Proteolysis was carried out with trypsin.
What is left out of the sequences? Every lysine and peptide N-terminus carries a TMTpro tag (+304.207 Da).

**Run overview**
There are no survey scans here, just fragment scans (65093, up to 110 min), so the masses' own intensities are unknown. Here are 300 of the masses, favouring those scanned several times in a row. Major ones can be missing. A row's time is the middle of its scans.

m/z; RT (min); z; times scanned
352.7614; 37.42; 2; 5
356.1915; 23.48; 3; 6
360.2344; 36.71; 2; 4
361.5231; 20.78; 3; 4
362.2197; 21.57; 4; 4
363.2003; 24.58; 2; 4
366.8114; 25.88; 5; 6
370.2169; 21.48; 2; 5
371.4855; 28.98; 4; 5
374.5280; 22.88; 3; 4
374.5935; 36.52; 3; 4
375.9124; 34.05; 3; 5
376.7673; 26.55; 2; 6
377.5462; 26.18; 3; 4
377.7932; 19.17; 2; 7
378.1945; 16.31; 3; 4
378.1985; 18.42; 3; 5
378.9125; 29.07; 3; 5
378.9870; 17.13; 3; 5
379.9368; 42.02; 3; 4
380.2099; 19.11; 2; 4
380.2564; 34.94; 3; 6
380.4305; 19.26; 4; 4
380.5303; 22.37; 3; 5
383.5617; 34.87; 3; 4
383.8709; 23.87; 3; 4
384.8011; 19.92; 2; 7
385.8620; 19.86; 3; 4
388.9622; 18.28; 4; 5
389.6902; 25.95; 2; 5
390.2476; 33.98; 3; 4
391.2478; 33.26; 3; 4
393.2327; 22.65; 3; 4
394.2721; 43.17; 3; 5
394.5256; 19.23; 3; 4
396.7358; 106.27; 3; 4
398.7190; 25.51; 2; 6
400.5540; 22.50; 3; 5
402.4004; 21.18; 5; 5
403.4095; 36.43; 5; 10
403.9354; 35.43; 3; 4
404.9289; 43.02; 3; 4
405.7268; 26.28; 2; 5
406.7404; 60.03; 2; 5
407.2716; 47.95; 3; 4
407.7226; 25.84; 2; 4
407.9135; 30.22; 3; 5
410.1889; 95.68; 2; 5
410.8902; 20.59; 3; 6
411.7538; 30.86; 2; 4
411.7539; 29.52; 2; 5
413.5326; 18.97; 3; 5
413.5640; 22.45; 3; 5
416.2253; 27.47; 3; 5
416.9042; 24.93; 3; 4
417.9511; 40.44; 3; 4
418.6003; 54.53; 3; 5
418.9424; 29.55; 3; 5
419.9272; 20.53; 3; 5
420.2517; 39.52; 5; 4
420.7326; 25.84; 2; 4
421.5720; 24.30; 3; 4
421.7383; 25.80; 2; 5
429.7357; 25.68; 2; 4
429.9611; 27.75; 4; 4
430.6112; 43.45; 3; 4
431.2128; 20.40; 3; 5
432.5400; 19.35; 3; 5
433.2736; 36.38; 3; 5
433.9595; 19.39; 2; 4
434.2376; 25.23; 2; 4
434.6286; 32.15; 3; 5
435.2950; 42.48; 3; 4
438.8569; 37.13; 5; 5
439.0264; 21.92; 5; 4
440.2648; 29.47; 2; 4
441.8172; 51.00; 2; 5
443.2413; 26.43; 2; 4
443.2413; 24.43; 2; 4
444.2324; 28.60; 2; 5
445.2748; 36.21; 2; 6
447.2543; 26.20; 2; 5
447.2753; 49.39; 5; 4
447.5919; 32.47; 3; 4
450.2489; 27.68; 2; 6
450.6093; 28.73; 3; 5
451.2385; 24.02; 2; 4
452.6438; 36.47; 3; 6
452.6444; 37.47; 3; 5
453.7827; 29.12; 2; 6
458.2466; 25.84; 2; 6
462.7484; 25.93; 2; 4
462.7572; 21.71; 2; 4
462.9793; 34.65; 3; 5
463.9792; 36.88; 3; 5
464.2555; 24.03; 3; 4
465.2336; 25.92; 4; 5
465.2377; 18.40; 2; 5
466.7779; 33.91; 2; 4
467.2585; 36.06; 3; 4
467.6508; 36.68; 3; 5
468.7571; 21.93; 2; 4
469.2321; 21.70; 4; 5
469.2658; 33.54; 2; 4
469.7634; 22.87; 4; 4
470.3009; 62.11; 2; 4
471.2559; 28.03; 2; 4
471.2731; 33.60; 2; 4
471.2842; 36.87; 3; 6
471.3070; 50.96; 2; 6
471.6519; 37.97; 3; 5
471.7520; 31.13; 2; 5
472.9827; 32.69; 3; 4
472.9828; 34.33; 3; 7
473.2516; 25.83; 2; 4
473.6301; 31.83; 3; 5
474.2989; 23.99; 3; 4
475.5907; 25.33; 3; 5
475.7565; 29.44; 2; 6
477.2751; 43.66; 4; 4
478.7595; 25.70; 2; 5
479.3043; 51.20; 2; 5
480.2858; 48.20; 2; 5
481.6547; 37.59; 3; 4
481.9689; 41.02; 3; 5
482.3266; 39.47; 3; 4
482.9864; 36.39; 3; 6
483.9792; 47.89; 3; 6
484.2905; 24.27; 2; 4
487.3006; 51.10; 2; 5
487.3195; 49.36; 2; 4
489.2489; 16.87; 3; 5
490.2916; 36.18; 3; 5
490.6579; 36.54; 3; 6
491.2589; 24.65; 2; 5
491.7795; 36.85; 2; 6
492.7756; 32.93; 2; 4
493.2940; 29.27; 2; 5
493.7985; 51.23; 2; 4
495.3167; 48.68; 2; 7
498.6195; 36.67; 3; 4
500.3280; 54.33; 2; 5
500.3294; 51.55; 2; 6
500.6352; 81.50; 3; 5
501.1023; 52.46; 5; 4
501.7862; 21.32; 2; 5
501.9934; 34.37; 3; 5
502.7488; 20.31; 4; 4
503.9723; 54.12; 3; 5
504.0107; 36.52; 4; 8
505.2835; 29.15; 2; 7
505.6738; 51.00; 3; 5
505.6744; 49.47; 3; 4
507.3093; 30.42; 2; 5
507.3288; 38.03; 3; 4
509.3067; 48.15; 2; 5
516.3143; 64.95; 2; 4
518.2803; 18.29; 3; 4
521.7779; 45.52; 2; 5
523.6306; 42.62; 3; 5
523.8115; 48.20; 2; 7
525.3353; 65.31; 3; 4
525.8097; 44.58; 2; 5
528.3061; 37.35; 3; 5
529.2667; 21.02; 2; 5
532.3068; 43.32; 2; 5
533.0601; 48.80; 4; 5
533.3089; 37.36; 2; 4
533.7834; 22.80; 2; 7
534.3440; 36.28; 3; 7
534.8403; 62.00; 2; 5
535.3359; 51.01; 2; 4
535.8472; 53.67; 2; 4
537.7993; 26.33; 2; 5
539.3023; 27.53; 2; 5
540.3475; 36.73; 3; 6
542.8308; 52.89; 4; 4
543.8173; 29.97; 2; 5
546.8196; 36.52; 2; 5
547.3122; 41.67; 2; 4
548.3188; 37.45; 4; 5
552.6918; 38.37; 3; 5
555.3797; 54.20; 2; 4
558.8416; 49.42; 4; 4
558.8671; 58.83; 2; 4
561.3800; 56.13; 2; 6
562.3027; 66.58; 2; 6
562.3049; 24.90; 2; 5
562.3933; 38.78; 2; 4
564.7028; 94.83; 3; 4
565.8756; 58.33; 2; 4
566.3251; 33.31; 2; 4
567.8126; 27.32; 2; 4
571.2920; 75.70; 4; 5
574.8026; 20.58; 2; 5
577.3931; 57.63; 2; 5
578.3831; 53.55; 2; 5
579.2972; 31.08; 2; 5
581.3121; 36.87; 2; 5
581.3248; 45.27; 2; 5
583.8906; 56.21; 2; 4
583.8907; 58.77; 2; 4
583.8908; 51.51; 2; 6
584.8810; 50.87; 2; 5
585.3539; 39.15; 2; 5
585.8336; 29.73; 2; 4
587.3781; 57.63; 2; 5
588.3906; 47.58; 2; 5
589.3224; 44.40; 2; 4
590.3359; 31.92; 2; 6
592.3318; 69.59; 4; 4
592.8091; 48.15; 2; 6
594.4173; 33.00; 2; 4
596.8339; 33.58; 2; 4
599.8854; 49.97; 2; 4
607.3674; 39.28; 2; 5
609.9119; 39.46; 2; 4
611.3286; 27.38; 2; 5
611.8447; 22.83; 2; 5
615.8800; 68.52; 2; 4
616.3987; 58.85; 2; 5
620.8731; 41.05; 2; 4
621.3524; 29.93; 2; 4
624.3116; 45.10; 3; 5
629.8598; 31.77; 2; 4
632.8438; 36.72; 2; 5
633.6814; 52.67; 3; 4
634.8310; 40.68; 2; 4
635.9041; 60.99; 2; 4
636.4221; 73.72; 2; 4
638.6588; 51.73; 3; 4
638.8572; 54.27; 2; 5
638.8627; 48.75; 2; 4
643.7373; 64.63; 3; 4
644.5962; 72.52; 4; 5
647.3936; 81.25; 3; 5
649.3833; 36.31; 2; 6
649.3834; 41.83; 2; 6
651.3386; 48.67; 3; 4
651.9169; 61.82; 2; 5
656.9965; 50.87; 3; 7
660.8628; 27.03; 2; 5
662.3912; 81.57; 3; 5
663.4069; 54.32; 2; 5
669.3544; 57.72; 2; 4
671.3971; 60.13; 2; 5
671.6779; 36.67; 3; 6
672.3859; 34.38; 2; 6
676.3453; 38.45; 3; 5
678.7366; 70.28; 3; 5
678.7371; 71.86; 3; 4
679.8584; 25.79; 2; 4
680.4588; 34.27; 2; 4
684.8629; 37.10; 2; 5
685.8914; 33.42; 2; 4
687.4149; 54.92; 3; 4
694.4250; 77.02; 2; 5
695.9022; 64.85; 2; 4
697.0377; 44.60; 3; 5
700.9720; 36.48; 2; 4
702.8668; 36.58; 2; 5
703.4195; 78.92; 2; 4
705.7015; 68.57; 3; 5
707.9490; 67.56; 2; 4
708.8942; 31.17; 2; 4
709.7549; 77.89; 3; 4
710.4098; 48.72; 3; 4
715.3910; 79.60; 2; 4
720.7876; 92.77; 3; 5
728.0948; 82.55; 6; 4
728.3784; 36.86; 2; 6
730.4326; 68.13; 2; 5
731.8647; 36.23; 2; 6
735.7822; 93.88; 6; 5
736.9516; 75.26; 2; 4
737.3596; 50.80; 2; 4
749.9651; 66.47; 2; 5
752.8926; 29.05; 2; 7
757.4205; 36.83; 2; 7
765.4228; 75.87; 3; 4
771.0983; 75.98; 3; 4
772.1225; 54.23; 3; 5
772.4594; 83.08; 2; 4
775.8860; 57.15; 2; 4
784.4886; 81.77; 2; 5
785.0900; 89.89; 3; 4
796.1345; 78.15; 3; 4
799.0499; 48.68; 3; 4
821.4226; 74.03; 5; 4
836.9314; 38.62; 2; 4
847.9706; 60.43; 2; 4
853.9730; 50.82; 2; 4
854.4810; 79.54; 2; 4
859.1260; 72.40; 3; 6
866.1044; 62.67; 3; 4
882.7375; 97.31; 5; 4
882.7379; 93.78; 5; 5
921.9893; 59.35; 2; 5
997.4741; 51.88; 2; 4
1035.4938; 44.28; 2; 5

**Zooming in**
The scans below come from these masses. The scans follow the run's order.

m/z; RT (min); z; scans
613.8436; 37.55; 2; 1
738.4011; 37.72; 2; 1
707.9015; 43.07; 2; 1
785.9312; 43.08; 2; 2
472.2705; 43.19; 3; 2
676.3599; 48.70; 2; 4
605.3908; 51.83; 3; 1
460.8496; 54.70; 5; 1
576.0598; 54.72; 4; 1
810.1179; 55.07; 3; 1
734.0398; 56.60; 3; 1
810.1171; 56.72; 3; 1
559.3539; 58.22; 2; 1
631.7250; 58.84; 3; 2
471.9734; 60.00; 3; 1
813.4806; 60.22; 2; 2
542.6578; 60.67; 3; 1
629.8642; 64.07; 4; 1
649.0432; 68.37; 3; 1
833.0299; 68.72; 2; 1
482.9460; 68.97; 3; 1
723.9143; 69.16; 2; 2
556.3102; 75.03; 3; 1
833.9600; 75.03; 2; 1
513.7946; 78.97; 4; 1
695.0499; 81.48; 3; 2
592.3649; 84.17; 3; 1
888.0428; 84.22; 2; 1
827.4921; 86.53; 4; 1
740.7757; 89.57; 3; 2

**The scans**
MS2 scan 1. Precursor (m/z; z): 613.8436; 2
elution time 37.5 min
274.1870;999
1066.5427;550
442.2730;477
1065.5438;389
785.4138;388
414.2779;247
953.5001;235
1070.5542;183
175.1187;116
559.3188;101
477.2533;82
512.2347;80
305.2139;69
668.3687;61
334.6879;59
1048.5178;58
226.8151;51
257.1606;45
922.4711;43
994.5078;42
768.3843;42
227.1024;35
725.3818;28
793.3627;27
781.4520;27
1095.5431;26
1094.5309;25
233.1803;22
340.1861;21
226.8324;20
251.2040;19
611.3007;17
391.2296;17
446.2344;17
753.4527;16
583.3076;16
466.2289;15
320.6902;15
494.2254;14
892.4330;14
Assigned peaks: y1 (175.1187), y2 (274.1870), y4 (446.2344), y5 (559.3188), y7 (785.4138), b1 (442.2730), b3 (668.3687), b4 (781.4520), b4^2 (391.2296), b6 (953.5001), b6^2 (477.2533), y2-NH3 (257.1606), y7-NH3 (768.3843), a1 (414.2779), a4 (753.4527), PE internal (227.1024), PEI internal (340.1861), PEIGD internal (512.2347), PEIGDV internal (611.3007), tag ion (305.2139)
Sequences that fit:
1. HPEIGDVR: 99%

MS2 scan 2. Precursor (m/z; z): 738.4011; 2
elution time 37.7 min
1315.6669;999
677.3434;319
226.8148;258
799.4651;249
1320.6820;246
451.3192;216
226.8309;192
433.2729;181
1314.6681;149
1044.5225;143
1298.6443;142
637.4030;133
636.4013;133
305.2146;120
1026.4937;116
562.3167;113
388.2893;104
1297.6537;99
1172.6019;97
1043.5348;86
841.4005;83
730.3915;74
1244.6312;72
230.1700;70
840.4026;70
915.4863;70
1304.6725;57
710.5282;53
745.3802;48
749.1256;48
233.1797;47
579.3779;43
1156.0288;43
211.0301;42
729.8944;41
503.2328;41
Assigned peaks: y1 (451.3192), y2 (579.3779), y3 (636.4013), y4 (799.4651), y6 (1043.5348), b1 (433.2729), b2 (562.3167), b3 (677.3434), b4 (840.4026), prec-NH3^2 (729.8944), tag ion (305.2146)
Sequences that fit:
1. QEDYGQK: 99%

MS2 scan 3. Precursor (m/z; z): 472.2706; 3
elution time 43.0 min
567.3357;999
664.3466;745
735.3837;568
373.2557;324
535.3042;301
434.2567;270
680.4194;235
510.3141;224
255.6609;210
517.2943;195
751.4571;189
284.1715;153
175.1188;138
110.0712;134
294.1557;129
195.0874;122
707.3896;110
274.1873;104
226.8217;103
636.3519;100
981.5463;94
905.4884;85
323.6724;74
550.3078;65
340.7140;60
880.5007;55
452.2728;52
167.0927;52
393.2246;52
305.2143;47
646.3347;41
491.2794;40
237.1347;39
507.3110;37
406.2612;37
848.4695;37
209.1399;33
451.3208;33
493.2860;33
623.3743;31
Assigned peaks: y1 (175.1188), y2 (274.1873), y3 (373.2557), y4 (510.3141), y4^2 (255.6609), y5 (567.3357), y5^2 (284.1715), y6 (680.4194), y6^2 (340.7140), y7 (751.4571), y8 (880.5007), y9 (981.5463), y9^2 (491.2794), b1 (434.2567), b2 (535.3042), b3 (664.3466), b4 (735.3837), b5 (848.4695), b6 (905.4884), y4-NH3 (493.2860), y5-NH3 (550.3078), b2-H2O (517.2943), b3-H2O (646.3347), a1 (406.2612), a2 (507.3110), a3 (636.3519), a4 (707.3896), GH-CO internal (167.0927), GH internal (195.0874), HV-CO internal (209.1399), HV internal (237.1347), GHV internal (294.1557), GHVV internal (393.2246), imm(H) (110.0712), tag ion (305.2143)
Sequences that fit:
1. ETEAIGHVVR: 99%

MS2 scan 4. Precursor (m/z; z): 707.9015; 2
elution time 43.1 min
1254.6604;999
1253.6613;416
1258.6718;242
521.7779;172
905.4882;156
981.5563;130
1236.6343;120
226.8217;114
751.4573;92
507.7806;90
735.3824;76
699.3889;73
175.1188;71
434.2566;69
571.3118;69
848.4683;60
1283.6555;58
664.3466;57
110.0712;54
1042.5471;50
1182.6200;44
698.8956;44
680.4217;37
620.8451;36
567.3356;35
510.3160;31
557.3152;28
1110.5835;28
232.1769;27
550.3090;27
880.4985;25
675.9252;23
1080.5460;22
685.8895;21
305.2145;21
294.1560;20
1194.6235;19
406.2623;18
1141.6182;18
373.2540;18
The same neutral mass as scan 3, in a different charge state and at about the same time. The peaks in common include that scan's b6, y1, y3, y4, y5, y6, y7 and y8.
Assigned peaks: y1 (175.1188), y3 (373.2540), y4 (510.3160), y5 (567.3356), y6 (680.4217), y7 (751.4573), y8 (880.4985), b1 (434.2566), b3 (664.3466), b4 (735.3824), b5 (848.4683), b6 (905.4882), b7 (1042.5471), b7^2 (521.7779), b8 (1141.6182), b8^2 (571.3118), b9^2 (620.8451), y5-NH3 (550.3090), a1 (406.2623), prec-H2O^2 (698.8956), prec-NH3^2 (699.3889), GHV internal (294.1560), imm(H) (110.0712), tag ion (305.2145)
Sequences that fit:
1. ETEAIGHVVR: 99%

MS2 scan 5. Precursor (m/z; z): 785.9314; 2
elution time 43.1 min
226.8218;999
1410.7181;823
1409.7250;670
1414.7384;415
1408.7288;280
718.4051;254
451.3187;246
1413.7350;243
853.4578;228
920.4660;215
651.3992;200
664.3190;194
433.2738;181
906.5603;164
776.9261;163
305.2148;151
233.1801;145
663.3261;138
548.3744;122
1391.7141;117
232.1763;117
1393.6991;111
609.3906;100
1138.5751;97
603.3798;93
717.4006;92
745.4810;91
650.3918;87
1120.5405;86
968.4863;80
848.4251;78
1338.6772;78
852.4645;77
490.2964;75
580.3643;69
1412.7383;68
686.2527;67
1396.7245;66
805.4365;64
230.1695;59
Assigned peaks: y1 (451.3187), y2 (580.3643), y3 (651.3992), y5 (853.4578), y6 (968.4863), y8 (1138.5751), b1 (433.2738), b2 (490.2964), b3 (603.3798), b4 (718.4051), b5 (805.4365), b6 (920.4660), b8 (1120.5405), prec-H2O^2 (776.9261), tag ion (305.2148)
Sequences that fit:
1. QGLDSDAEK: 99%

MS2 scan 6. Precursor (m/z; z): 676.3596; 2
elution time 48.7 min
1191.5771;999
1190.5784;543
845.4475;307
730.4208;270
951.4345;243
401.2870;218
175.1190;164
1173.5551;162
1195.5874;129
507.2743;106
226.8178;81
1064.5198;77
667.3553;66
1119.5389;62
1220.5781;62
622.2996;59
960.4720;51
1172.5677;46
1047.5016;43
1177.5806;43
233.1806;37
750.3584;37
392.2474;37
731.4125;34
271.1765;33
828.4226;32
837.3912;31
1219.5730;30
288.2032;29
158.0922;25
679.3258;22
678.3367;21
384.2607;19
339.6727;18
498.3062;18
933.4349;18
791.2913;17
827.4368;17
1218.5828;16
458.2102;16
Assigned peaks: y1 (175.1190), y2 (288.2032), y3 (401.2870), y7 (730.4208), y8 (845.4475), y9 (960.4720), b1 (392.2474), b2 (507.2743), b3 (622.2996), b4 (679.3258), b5 (750.3584), b6 (837.3912), b7 (951.4345), b8 (1064.5198), y1-NH3 (158.0922), y2-NH3 (271.1765), y3-NH3 (384.2607), y4-NH3 (498.3062), y8-H2O (827.4368), y8-NH3 (828.4226), prec-H2O^2 (667.3553)
Sequences that fit:
1. SDN[Deamidated]GASNLLR: 99%

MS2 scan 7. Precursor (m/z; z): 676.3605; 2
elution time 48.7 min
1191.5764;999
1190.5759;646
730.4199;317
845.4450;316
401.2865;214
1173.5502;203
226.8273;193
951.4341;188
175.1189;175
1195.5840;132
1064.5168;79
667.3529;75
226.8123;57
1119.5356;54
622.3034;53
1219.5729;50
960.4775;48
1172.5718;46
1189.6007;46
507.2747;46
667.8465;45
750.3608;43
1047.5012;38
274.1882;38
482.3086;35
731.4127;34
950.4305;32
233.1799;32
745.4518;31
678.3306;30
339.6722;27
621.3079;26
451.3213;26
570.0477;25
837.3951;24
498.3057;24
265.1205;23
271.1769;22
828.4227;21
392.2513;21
Same precursor as scan 6 and at about the same time. The peaks in common include that scan's b6, b7, b8, y1, y3, y7, y8 and y9.
Assigned peaks: y1 (175.1189), y3 (401.2865), y7 (730.4199), y8 (845.4450), y9 (960.4775), b1 (392.2513), b2 (507.2747), b3 (622.3034), b5 (750.3608), b6 (837.3951), b7 (951.4341), b8 (1064.5168), y2-NH3 (271.1769), y4-NH3 (498.3057), y8-NH3 (828.4227), b8-NH3 (1047.5012), prec-H2O^2 (667.3529), prec-NH3^2 (667.8465)
Sequences that fit:
1. SDN[Deamidated]GASNLLR: 98%

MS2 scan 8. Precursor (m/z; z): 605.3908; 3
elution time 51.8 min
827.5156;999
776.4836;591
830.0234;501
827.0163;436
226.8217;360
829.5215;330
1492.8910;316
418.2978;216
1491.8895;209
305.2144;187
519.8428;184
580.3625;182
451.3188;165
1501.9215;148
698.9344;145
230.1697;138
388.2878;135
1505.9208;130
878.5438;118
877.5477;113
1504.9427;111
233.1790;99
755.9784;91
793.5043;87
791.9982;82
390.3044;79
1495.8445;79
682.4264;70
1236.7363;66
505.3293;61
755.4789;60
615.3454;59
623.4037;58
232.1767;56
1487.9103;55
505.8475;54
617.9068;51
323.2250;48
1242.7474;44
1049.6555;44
Assigned peaks: y1 (451.3188), y2 (580.3625), y4 (776.4836), y7^2 (698.9344), b1 (418.2978), b2 (505.3293), b4^2 (519.8428), b6^2 (617.9068), b7^2 (682.4264), a1 (390.3044), tag ion (305.2144)
Sequences that fit:
1. LSTKPVEK: 80%
2. ISTKPVEK: 20%
Mass alone cannot separate the I and L versions.

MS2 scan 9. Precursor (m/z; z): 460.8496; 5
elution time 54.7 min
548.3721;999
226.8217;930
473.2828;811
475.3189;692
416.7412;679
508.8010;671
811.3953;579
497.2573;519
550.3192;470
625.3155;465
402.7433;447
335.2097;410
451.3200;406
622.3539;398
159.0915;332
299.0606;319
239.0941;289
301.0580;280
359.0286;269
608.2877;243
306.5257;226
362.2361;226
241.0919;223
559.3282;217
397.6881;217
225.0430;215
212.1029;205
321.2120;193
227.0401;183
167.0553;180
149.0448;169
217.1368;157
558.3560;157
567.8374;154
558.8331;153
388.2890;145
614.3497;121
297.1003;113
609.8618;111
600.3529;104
Assigned peaks: y4 (497.2573), y5 (625.3155), y6 (811.3953), b3^2 (335.2097), b4^2 (416.7412), b5^2 (473.2828), b6^2 (508.8010), b7^2 (559.3282), y5-NH3 (608.2877), y6-NH3^2 (397.6881), b7-H2O^2 (550.3192), b8-H2O^2 (614.3497), imm(W) (159.0915)
Sequences that fit:
1. RAHYLATQMIWQANHR: 98%

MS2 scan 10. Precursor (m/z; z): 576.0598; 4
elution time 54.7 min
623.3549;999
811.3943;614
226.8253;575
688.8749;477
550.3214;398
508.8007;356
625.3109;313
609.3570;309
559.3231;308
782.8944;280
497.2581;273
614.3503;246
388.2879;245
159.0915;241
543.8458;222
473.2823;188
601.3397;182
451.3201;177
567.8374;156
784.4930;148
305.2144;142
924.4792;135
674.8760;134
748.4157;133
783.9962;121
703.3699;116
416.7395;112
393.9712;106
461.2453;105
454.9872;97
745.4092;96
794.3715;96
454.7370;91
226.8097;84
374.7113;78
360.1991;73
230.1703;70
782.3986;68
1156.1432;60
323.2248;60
Assigned peaks: y4 (497.2581), y5 (625.3109), y6 (811.3943), y7 (924.4792), b4^2 (416.7395), b5^2 (473.2823), b6^2 (508.8007), b7^2 (559.3231), b8^2 (623.3549), b9^2 (688.8749), b10^2 (745.4092), y6-NH3 (794.3715), b7-H2O^2 (550.3214), b8-H2O^2 (614.3503), imm(W) (159.0915), tag ion (305.2144)
Sequences that fit:
1. RAHYLATQMIWQANHR as its M+1 isotope: 99%

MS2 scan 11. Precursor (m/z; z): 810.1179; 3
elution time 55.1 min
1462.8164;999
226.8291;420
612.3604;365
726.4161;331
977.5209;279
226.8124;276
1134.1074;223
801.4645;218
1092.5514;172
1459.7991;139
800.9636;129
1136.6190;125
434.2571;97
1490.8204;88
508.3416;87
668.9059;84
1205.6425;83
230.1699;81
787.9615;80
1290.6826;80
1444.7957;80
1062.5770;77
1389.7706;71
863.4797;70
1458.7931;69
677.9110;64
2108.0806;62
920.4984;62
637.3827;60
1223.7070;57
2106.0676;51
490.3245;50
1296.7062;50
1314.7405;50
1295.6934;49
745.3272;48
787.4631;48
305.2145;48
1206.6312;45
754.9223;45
Assigned peaks: y2 (508.3416), y3 (637.3827), y5 (863.4797), y6 (920.4984), y7 (977.5209), y8 (1092.5514), y9 (1205.6425), b1 (434.2571), b3^2 (490.3245), b5 (1223.7070), b5^2 (612.3604), b6^2 (668.9059), b7^2 (726.4161), b8^2 (754.9223), b8-H2O (1490.8204), tag ion (305.2145)
Sequences that fit:
1. ELKEDIN[Deamidated]GGPEEKG: 99%

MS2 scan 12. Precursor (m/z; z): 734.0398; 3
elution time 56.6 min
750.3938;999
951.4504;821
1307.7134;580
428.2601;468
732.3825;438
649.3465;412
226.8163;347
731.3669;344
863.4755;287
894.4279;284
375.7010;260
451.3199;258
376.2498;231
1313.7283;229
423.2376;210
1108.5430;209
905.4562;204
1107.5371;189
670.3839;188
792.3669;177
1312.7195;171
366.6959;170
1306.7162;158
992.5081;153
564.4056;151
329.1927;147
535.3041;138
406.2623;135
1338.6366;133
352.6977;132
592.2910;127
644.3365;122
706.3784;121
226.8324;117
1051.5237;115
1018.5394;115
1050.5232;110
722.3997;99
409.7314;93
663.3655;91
Assigned peaks: y3 (329.1927), y4 (428.2601), y6 (644.3365), y7 (731.3669), y8 (894.4279), y9 (951.4504), y10 (1050.5232), y11 (1107.5371), b1 (406.2623), b2 (535.3041), b3 (649.3465), b4 (750.3938), b5 (863.4755), b6 (992.5081), b4-H2O (732.3825), a4 (722.3997), y10+i (1051.5237), y11+i (1108.5430)
Sequences that fit:
1. TENTIETGVGYSTDVGPR: 99%
Likely interfering peptide: GDDEAILK (2+, m/z 734.93): y1 (451.3199), y2 (564.4056), b3 (592.2910), b5 (792.3669), b6 (905.4562), b7 (1018.5394)

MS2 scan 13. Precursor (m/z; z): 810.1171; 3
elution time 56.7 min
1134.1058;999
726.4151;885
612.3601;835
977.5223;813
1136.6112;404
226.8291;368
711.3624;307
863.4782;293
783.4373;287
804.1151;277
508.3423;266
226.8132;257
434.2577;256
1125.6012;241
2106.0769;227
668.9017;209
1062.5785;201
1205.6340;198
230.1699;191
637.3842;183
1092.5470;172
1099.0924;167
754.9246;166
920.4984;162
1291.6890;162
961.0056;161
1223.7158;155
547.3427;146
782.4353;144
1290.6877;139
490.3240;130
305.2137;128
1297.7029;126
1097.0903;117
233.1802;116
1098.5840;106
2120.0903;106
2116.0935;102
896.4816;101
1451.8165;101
The same precursor as scan 11, but 2 min later. The peaks in common include scan 11's b8^2, y2, y3, y5, y6, y7, y8 and y9.
Assigned peaks: y2 (508.3423), y3 (637.3842), y5 (863.4782), y6 (920.4984), y7 (977.5223), y8 (1092.5470), y9 (1205.6340), b1 (434.2577), b2 (547.3427), b3^2 (490.3240), b5 (1223.7158), b5^2 (612.3601), b6^2 (668.9017), b7 (1451.8165), b7^2 (726.4151), b8^2 (754.9246), b9^2 (783.4373), b11^2 (896.4816), b12^2 (961.0056), prec-H2O^3 (804.1151), tag ion (305.2137)
Sequences that fit:
1. ELKEDIN[Deamidated]GGPEEKG: 99%

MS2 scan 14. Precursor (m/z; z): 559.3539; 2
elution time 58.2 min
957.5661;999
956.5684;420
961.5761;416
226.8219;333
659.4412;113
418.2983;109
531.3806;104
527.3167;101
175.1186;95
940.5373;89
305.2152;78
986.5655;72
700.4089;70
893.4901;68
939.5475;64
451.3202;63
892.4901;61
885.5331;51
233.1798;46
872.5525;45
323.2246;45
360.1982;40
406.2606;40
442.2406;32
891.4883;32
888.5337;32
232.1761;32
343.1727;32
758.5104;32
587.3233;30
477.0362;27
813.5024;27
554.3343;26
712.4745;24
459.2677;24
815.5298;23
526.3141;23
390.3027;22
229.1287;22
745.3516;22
Assigned peaks: y1 (175.1186), y4 (360.1982), y5 (459.2677), y6 (587.3233), y7 (700.4089), b1 (418.2983), b2 (531.3806), b3 (659.4412), b4 (758.5104), b5 (815.5298), b6 (872.5525), y2-NH3 (229.1287), y4-NH3 (343.1727), y5-NH3 (442.2406), a1 (390.3027), tag ion (305.2152)
Sequences that fit:
1. LLQVGGAR: 99%

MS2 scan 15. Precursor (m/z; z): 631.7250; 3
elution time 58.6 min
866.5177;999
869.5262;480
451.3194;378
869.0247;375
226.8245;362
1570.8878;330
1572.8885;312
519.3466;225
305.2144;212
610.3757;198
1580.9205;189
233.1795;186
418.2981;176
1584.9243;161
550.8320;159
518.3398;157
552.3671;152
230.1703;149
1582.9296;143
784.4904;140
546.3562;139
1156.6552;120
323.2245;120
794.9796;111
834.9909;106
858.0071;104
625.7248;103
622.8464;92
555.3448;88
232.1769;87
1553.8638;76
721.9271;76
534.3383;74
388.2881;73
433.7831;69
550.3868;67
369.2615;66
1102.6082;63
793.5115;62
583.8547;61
Assigned peaks: y1 (451.3194), y2 (552.3671), y4 (793.5115), y7 (1156.6552), b1^2 (369.2615), b2^2 (433.7831), b4^2 (550.8320), b7^2 (721.9271), prec-H2O^3 (625.7248), tag ion (305.2144)
Sequences that fit:
1. KEFSLQTK: 85%

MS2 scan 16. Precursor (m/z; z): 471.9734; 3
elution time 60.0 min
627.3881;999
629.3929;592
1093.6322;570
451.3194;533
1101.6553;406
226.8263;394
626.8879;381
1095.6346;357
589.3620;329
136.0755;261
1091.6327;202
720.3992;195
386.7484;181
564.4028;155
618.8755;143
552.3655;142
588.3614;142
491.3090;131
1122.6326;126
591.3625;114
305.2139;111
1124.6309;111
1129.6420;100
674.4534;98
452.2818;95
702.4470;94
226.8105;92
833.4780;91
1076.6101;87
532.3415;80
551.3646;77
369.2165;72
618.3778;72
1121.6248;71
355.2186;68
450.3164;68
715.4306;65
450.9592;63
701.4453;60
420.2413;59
Assigned peaks: -
Sequences that fit: unassigned

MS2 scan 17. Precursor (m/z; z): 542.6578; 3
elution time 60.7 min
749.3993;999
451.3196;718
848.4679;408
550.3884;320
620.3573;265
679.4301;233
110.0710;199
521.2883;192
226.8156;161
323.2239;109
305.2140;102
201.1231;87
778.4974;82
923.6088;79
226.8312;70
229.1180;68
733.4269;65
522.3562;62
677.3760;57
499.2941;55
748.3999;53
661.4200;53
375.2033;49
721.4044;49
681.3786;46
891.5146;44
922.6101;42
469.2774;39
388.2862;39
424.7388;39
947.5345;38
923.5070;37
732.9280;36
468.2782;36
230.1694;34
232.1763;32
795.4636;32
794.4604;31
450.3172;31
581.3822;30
Assigned peaks: y1 (451.3196), y2 (550.3884), y3 (679.4301), y4 (778.4974), b2 (521.2883), b3 (620.3573), b4 (749.3993), b5 (848.4679), b6 (947.5345), y3-H2O (661.4200), a4 (721.4044), EV-CO internal (201.1231), EV internal (229.1180), tag ion (305.2140)
Sequences that fit:
1. SEVEVVEVK: 99%

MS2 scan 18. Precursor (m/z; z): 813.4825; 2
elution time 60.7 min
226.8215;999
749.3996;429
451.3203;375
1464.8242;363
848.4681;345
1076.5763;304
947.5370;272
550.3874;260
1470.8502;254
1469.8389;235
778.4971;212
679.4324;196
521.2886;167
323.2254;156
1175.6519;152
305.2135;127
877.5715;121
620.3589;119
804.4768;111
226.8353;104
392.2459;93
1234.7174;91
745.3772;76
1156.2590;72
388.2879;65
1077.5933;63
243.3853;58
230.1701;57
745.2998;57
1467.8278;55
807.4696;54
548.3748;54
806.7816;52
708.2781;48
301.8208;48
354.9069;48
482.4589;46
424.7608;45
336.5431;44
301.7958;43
The same neutral mass as scan 17, in a different charge state and at about the same time. The peaks in common include that scan's b3, b4, b5, b6, y1, y2, y3 and y4.
Assigned peaks: y1 (451.3203), y2 (550.3874), y3 (679.4324), y4 (778.4971), y5 (877.5715), y8 (1234.7174), b1 (392.2459), b2 (521.2886), b3 (620.3589), b4 (749.3996), b5 (848.4681), b6 (947.5370), b7 (1076.5763), b8 (1175.6519), prec-H2O^2 (804.4768), tag ion (305.2135)
Sequences that fit:
1. SEVEVVEVK: 99%

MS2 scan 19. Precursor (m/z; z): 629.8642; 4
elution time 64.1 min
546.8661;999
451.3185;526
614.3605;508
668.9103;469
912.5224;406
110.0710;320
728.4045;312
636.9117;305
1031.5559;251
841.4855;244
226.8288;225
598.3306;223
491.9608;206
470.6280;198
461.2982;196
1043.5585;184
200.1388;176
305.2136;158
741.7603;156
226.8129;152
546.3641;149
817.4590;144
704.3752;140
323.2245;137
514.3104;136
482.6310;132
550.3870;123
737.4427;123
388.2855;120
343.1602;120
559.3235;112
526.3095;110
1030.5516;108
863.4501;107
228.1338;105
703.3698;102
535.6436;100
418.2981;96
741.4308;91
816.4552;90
Assigned peaks: y6 (614.3605), y7 (728.4045), y8 (841.4855), y9 (912.5224), y10 (1043.5585), b1 (418.2981), b4^2 (546.8661), b6^2 (668.9103), b7^2 (737.4427), b7^3 (491.9608), b8^3 (535.6436), b9^3 (559.3235), LN-CO internal (200.1388), LN internal (228.1338), imm(H) (110.0710), tag ion (305.2136)
Sequences that fit:
1. LIEKPM[Oxidation]HMALNPSVGVR: 99%

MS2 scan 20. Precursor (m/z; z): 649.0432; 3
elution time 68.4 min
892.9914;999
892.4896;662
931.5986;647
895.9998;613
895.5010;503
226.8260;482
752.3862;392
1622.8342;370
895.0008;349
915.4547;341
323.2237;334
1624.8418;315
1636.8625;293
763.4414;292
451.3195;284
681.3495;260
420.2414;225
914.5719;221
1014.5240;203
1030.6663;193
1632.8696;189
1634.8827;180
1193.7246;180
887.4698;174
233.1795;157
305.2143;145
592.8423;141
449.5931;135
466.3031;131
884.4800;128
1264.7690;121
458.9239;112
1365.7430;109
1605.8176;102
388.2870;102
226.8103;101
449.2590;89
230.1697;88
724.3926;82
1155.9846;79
Assigned peaks: y5 (931.5986), y5^2 (466.3031), y6 (1030.6663), y7 (1193.7246), y8 (1264.7690), y10^2 (763.4414), b1 (420.2414), b3 (681.3495), b4 (752.3862), b5 (915.4547), b6 (1014.5240), y5-NH3 (914.5719), a4 (724.3926), tag ion (305.2143)
Sequences that fit:
1. DFNAYVPNLKR: 99%

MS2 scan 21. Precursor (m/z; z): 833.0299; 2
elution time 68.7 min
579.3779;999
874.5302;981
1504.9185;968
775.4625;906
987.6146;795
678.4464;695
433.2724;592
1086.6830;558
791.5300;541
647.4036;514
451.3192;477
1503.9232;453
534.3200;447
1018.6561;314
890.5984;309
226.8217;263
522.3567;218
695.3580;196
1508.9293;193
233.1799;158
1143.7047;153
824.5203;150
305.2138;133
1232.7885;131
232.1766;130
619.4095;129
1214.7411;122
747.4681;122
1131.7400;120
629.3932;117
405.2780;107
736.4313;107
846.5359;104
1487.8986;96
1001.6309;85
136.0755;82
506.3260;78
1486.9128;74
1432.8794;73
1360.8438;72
Assigned peaks: y1 (451.3192), y2 (522.3567), y3 (579.3779), y4 (678.4464), y5 (791.5300), y6 (890.5984), y7 (1018.6561), y8 (1131.7400), y9 (1232.7885), b1 (433.2724), b2 (534.3200), b3 (647.4036), b4 (775.4625), b5 (874.5302), b6 (987.6146), b7 (1086.6830), b8 (1143.7047), b9 (1214.7411), y7-NH3 (1001.6309), b3-H2O (629.3932), a1 (405.2780), a2 (506.3260), a3 (619.4095), a4 (747.4681), a5 (846.5359), prec-NH3^2 (824.5203), tag ion (305.2138)
Sequences that fit:
1. QTIQVIVGAK: 99%

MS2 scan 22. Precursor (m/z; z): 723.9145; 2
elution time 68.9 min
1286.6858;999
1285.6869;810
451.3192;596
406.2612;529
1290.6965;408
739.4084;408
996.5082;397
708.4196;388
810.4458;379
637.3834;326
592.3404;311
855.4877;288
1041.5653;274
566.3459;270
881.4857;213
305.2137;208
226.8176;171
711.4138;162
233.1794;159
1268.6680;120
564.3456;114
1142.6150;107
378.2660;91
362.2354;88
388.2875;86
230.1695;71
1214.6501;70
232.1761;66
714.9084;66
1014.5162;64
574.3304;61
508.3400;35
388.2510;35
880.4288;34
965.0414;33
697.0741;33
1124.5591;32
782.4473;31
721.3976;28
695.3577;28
Assigned peaks: y1 (451.3192), y2 (566.3459), y3 (637.3834), y4 (708.4196), y5 (855.4877), y6 (1041.5653), b1 (406.2612), b2 (592.3404), b3 (739.4084), b4 (810.4458), b5 (881.4857), b6 (996.5082), b2-H2O (574.3304), b3-H2O (721.3976), a1 (378.2660), a2 (564.3456), a3 (711.4138), a4 (782.4473), prec-H2O^2 (714.9084), tag ion (305.2137)
Sequences that fit:
1. TWFAADK: 99%

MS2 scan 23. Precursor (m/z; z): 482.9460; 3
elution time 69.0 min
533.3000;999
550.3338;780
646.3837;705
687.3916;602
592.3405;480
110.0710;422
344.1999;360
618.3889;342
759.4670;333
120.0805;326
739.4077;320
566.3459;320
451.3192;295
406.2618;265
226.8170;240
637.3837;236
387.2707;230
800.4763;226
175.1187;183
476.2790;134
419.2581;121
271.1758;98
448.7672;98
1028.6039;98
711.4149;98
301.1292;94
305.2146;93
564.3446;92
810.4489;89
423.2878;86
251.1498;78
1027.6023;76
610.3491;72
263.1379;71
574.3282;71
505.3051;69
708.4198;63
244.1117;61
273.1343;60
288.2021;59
Same neutral mass as scan 22, in a different charge state and at about the same time. Recurring here: that scan's b1, b2, b3, b4, y1, y2, y3 and y4.
Assigned peaks: y1 (451.3192), y2 (566.3459), y3 (637.3837), y4 (708.4198), b1 (406.2618), b2 (592.3405), b3 (739.4077), b4 (810.4489), b2-H2O (574.3282), a2 (564.3446), a3 (711.4149), imm(F) (120.0805), tag ion (305.2146)
Sequences that fit:
1. TWFAADK: 99%
Likely interfering peptide: NGGILHYVLR (3+, m/z 482.62): y1 (175.1187), y2 (288.2021), y3 (387.2707), b2 (476.2790), b3 (533.3000), y4 (550.3338), b4 (646.3837), y5 (687.3916), b5 (759.4670), y6 (800.4763), y9 (1027.6023)

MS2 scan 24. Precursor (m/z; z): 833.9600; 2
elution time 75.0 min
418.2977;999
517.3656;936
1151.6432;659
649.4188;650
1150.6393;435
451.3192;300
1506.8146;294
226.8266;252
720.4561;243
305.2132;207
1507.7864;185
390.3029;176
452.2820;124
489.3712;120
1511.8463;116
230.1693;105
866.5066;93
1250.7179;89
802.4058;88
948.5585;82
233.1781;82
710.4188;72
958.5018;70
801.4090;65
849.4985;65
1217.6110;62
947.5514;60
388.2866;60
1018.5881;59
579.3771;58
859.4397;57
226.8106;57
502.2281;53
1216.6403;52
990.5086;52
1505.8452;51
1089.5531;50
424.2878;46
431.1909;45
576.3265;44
Assigned peaks: y1 (451.3192), y2 (579.3771), y3 (710.4188), y5 (866.5066), b1 (452.2820), b4 (801.4090), a1 (424.2878), tag ion (305.2132)
Sequences that fit:
1. FFSDGVMQK: 90%
Likely interfering peptide: LVPGFEAPTK (2+, m/z 834.00): b2 (517.3656), y3 (649.4188), y4 (720.4561), y5 (849.4985), b6 (947.5514), b7 (1018.5881), y8 (1150.6393)

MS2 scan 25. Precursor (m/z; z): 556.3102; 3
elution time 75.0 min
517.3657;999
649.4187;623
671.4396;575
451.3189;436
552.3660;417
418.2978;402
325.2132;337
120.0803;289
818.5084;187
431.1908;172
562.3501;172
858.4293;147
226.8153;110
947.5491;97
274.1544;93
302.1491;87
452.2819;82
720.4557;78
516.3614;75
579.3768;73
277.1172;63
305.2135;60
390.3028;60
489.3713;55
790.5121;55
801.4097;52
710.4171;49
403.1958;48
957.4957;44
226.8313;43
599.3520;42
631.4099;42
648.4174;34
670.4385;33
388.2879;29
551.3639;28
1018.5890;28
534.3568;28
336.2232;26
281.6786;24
Same neutral mass as scan 24, in a different charge state and at about the same time. Shared peaks include scan 24's b1, b4, y1, y2 and y3.
Assigned peaks: y1 (451.3189), y2 (579.3768), y3 (710.4171), b1 (452.2819), b2 (599.3520), b4 (801.4097), b5 (858.4293), b6 (957.4957), y2-NH3 (562.3501), y2-NH3^2 (281.6786), imm(F) (120.0803), tag ion (305.2135)
Sequences that fit:
1. FFSDGVMQK: 99%
Likely interfering peptide: LVPGFEAPTK (3+, m/z 556.34): b2 (517.3657), y2 (552.3660), y3 (649.4187), b4 (671.4396), y4 (720.4557), b5 (818.5084), b6 (947.5491), b7 (1018.5890)

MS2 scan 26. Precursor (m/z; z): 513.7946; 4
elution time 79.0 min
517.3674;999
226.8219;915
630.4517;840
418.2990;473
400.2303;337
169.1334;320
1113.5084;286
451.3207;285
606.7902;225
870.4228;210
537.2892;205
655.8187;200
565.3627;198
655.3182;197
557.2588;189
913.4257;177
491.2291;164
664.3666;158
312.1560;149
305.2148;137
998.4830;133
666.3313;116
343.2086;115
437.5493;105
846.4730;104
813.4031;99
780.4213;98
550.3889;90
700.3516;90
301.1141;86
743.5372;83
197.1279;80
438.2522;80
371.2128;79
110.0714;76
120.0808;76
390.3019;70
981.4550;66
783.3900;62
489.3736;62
Assigned peaks: y3 (343.2086), y4 (400.2303), y5 (537.2892), y6 (666.3313), y7 (813.4031), y8 (870.4228), y9 (998.4830), y10 (1113.5084), y10^2 (557.2588), y11^2 (606.7902), y12^2 (655.3182), b1 (418.2990), b2 (517.3674), b3 (630.4517), b4 (743.5372), y9-NH3 (981.4550), y9-NH3^2 (491.2291), b13-H2O^2 (846.4730), a1 (390.3019), a2 (489.3736), PV-CO internal (169.1334), PV internal (197.1279), DQG internal (301.1141), PVD internal (312.1560), imm(H) (110.0714), imm(F) (120.0808), tag ion (305.2148), y12^2+i (655.8187)
Sequences that fit:
1. LVILPVDQGFEHGPAR: 99%

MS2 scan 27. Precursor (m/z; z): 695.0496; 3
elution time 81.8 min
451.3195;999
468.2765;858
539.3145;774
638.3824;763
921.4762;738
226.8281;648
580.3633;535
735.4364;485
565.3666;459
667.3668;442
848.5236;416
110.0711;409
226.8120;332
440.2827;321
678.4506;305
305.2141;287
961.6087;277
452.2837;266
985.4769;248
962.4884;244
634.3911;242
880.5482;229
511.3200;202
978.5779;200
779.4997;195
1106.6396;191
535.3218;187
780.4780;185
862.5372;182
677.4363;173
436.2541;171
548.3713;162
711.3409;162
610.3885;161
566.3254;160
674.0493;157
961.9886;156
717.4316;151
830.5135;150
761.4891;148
Assigned peaks: y9 (985.4769), b1 (436.2541), b2 (535.3218), b3 (634.3911), b4 (735.4364), b5 (848.5236), b6 (961.6087), y7-CH4SO (711.3409), y9-CH4SO (921.4762), b4-H2O (717.4316), b5-H2O (830.5135), imm(H) (110.0711), tag ion (305.2141)
Sequences that fit:
1. MVVTLIHPIAM[Oxidation]DD[Dehydrated]GLR: 20%
2. MVVTLIHPIAM[Oxidation]D[Dehydrated]DGLR: 20%
Same sequence; the site is what is uncertain.

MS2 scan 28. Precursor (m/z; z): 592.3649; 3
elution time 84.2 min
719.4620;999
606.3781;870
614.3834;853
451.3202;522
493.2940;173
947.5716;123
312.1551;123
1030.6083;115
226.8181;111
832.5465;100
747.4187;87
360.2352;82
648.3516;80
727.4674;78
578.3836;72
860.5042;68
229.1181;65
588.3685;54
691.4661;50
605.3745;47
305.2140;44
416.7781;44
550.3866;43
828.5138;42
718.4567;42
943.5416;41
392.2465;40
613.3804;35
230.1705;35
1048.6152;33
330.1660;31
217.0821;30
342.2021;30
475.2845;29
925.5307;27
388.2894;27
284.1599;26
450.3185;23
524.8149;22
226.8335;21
Assigned peaks: y1 (451.3202), y2 (614.3834), y3 (727.4674), y4 (828.5138), y5 (943.5416), b1 (392.2465), b2 (493.2940), b3 (606.3781), b4 (719.4620), b5 (832.5465), b6 (947.5716), b7 (1048.6152), y5-H2O (925.5307), b2-H2O (475.2845), b3-H2O (588.3685), b7-H2O (1030.6083), a3 (578.3836), a4 (691.4661), DT internal (217.0821), ID internal (229.1181), IDT-H2O internal (312.1551), IDT internal (330.1660), IID internal (342.2021), tag ion (305.2140)
Sequences that fit:
1. STLIIDTLYK: 99%

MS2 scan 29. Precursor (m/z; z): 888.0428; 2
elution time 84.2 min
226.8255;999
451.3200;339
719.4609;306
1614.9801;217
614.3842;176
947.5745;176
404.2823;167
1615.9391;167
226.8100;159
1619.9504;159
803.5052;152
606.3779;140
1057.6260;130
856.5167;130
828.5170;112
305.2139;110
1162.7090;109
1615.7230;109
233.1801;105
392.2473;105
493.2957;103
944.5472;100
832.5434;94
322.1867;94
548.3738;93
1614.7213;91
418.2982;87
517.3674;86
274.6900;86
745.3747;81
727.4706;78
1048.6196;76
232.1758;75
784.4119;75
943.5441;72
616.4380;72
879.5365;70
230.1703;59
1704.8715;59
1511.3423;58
The same neutral mass as scan 28, in a different charge state and at about the same time. Shared peaks include that scan's b5, b6, b7, y1, y2, y3, y4 and y5.
Assigned peaks: y1 (451.3200), y2 (614.3842), y3 (727.4706), y4 (828.5170), y5 (943.5441), b1 (392.2473), b2 (493.2957), b3 (606.3779), b4 (719.4609), b5 (832.5434), b6 (947.5745), b7 (1048.6196), prec-NH3^2 (879.5365), tag ion (305.2139)
Sequences that fit:
1. STLIIDTLYK: 99%

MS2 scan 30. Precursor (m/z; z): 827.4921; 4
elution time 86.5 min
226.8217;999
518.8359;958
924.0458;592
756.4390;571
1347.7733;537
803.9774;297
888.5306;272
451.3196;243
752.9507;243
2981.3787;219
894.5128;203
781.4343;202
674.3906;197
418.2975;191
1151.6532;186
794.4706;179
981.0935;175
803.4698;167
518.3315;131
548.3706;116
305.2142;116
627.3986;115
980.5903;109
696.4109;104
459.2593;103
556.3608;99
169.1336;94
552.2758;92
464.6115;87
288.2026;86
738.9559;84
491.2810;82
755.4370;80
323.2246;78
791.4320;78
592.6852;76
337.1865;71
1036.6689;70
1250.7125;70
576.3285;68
Assigned peaks: y2 (288.2026), y6 (781.4343), y7 (894.5128), y10 (1151.6532), y10^2 (576.3285), y11 (1250.7125), y12 (1347.7733), y12^2 (674.3906), b2 (491.2810), b4 (1036.6689), b4^2 (518.8359), b8^2 (696.4109), b9^2 (752.9507), b10^2 (803.4698), b12^2 (888.5306), b13^2 (924.0458), b14^2 (980.5903), b10-H2O^2 (794.4706), tag ion (305.2142), b10^2+i (803.9774), b14^2+i (981.0935)
Sequences that fit:
1. ADIKPGNSLTLGAIPVGTVIHNIELR: 99%

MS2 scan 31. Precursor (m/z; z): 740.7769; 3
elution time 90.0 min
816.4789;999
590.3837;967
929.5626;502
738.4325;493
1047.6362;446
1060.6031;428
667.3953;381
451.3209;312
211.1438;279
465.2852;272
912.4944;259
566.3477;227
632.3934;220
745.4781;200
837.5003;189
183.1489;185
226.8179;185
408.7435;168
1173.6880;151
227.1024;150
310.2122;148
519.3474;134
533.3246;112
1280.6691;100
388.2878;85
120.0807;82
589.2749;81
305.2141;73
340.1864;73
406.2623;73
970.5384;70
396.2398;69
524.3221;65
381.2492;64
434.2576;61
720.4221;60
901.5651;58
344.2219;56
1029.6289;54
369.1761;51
Assigned peaks: y1 (451.3209), y2 (566.3477), y3 (667.3953), y4 (738.4325), y5 (837.5003), y7 (1047.6362), y7^2 (524.3221), b1 (406.2623), b2 (519.3474), b3 (590.3837), b5 (816.4789), b6 (929.5626), b7 (1060.6031), b8 (1173.6880), y4-H2O (720.4221), y7-H2O (1029.6289), a6 (901.5651), IP-CO internal (183.1489), IP internal (211.1438), PE internal (227.1024), PLV internal (310.2122), PEI internal (340.1864), PLVA internal (381.2492), tag ion (305.2141)
Sequences that fit:
1. TLAPEIMIPLVATDK: 99%
Likely interfering peptide: EVVLPFNKFPGVDPLLGPEMR (4+, m/z 741.42): b2 (533.3246), y5 (589.2749), b3 (632.3934), b4 (745.4781), y8 (912.4944), y12 (1280.6691)

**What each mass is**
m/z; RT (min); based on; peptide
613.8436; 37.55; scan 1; HPEIGDVR
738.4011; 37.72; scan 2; QEDYGQK
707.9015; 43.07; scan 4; ETEAIGHVVR
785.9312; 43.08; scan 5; QGLDSDAEK
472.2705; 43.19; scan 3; ETEAIGHVVR
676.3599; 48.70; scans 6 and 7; SDN[Deamidated]GASNLLR
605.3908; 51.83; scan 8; LSTKPVEK (I or L uncertain)
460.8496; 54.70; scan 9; RAHYLATQMIWQANHR
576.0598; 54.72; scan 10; RAHYLATQMIWQANHR as its M+1 isotope
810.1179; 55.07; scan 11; ELKEDIN[Deamidated]GGPEEKG
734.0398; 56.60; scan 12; TENTIETGVGYSTDVGPR
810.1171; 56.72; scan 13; ELKEDIN[Deamidated]GGPEEKG
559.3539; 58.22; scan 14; LLQVGGAR
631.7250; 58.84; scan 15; KEFSLQTK
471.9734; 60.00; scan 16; unassigned
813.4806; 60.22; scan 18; SEVEVVEVK
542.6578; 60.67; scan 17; SEVEVVEVK
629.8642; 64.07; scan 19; LIEKPM[Oxidation]HMALNPSVGVR
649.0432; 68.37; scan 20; DFNAYVPNLKR
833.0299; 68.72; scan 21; QTIQVIVGAK
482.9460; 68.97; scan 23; TWFAADK
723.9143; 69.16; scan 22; TWFAADK
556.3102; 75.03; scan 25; FFSDGVMQK
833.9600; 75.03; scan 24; FFSDGVMQK
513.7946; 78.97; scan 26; LVILPVDQGFEHGPAR
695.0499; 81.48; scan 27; MVVTLIHPIAM[Oxidation]DD[Dehydrated]GLR (only a guess)
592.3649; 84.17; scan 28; STLIIDTLYK
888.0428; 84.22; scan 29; STLIIDTLYK
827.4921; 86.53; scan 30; ADIKPGNSLTLGAIPVGTVIHNIELR
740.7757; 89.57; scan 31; TLAPEIMIPLVATDK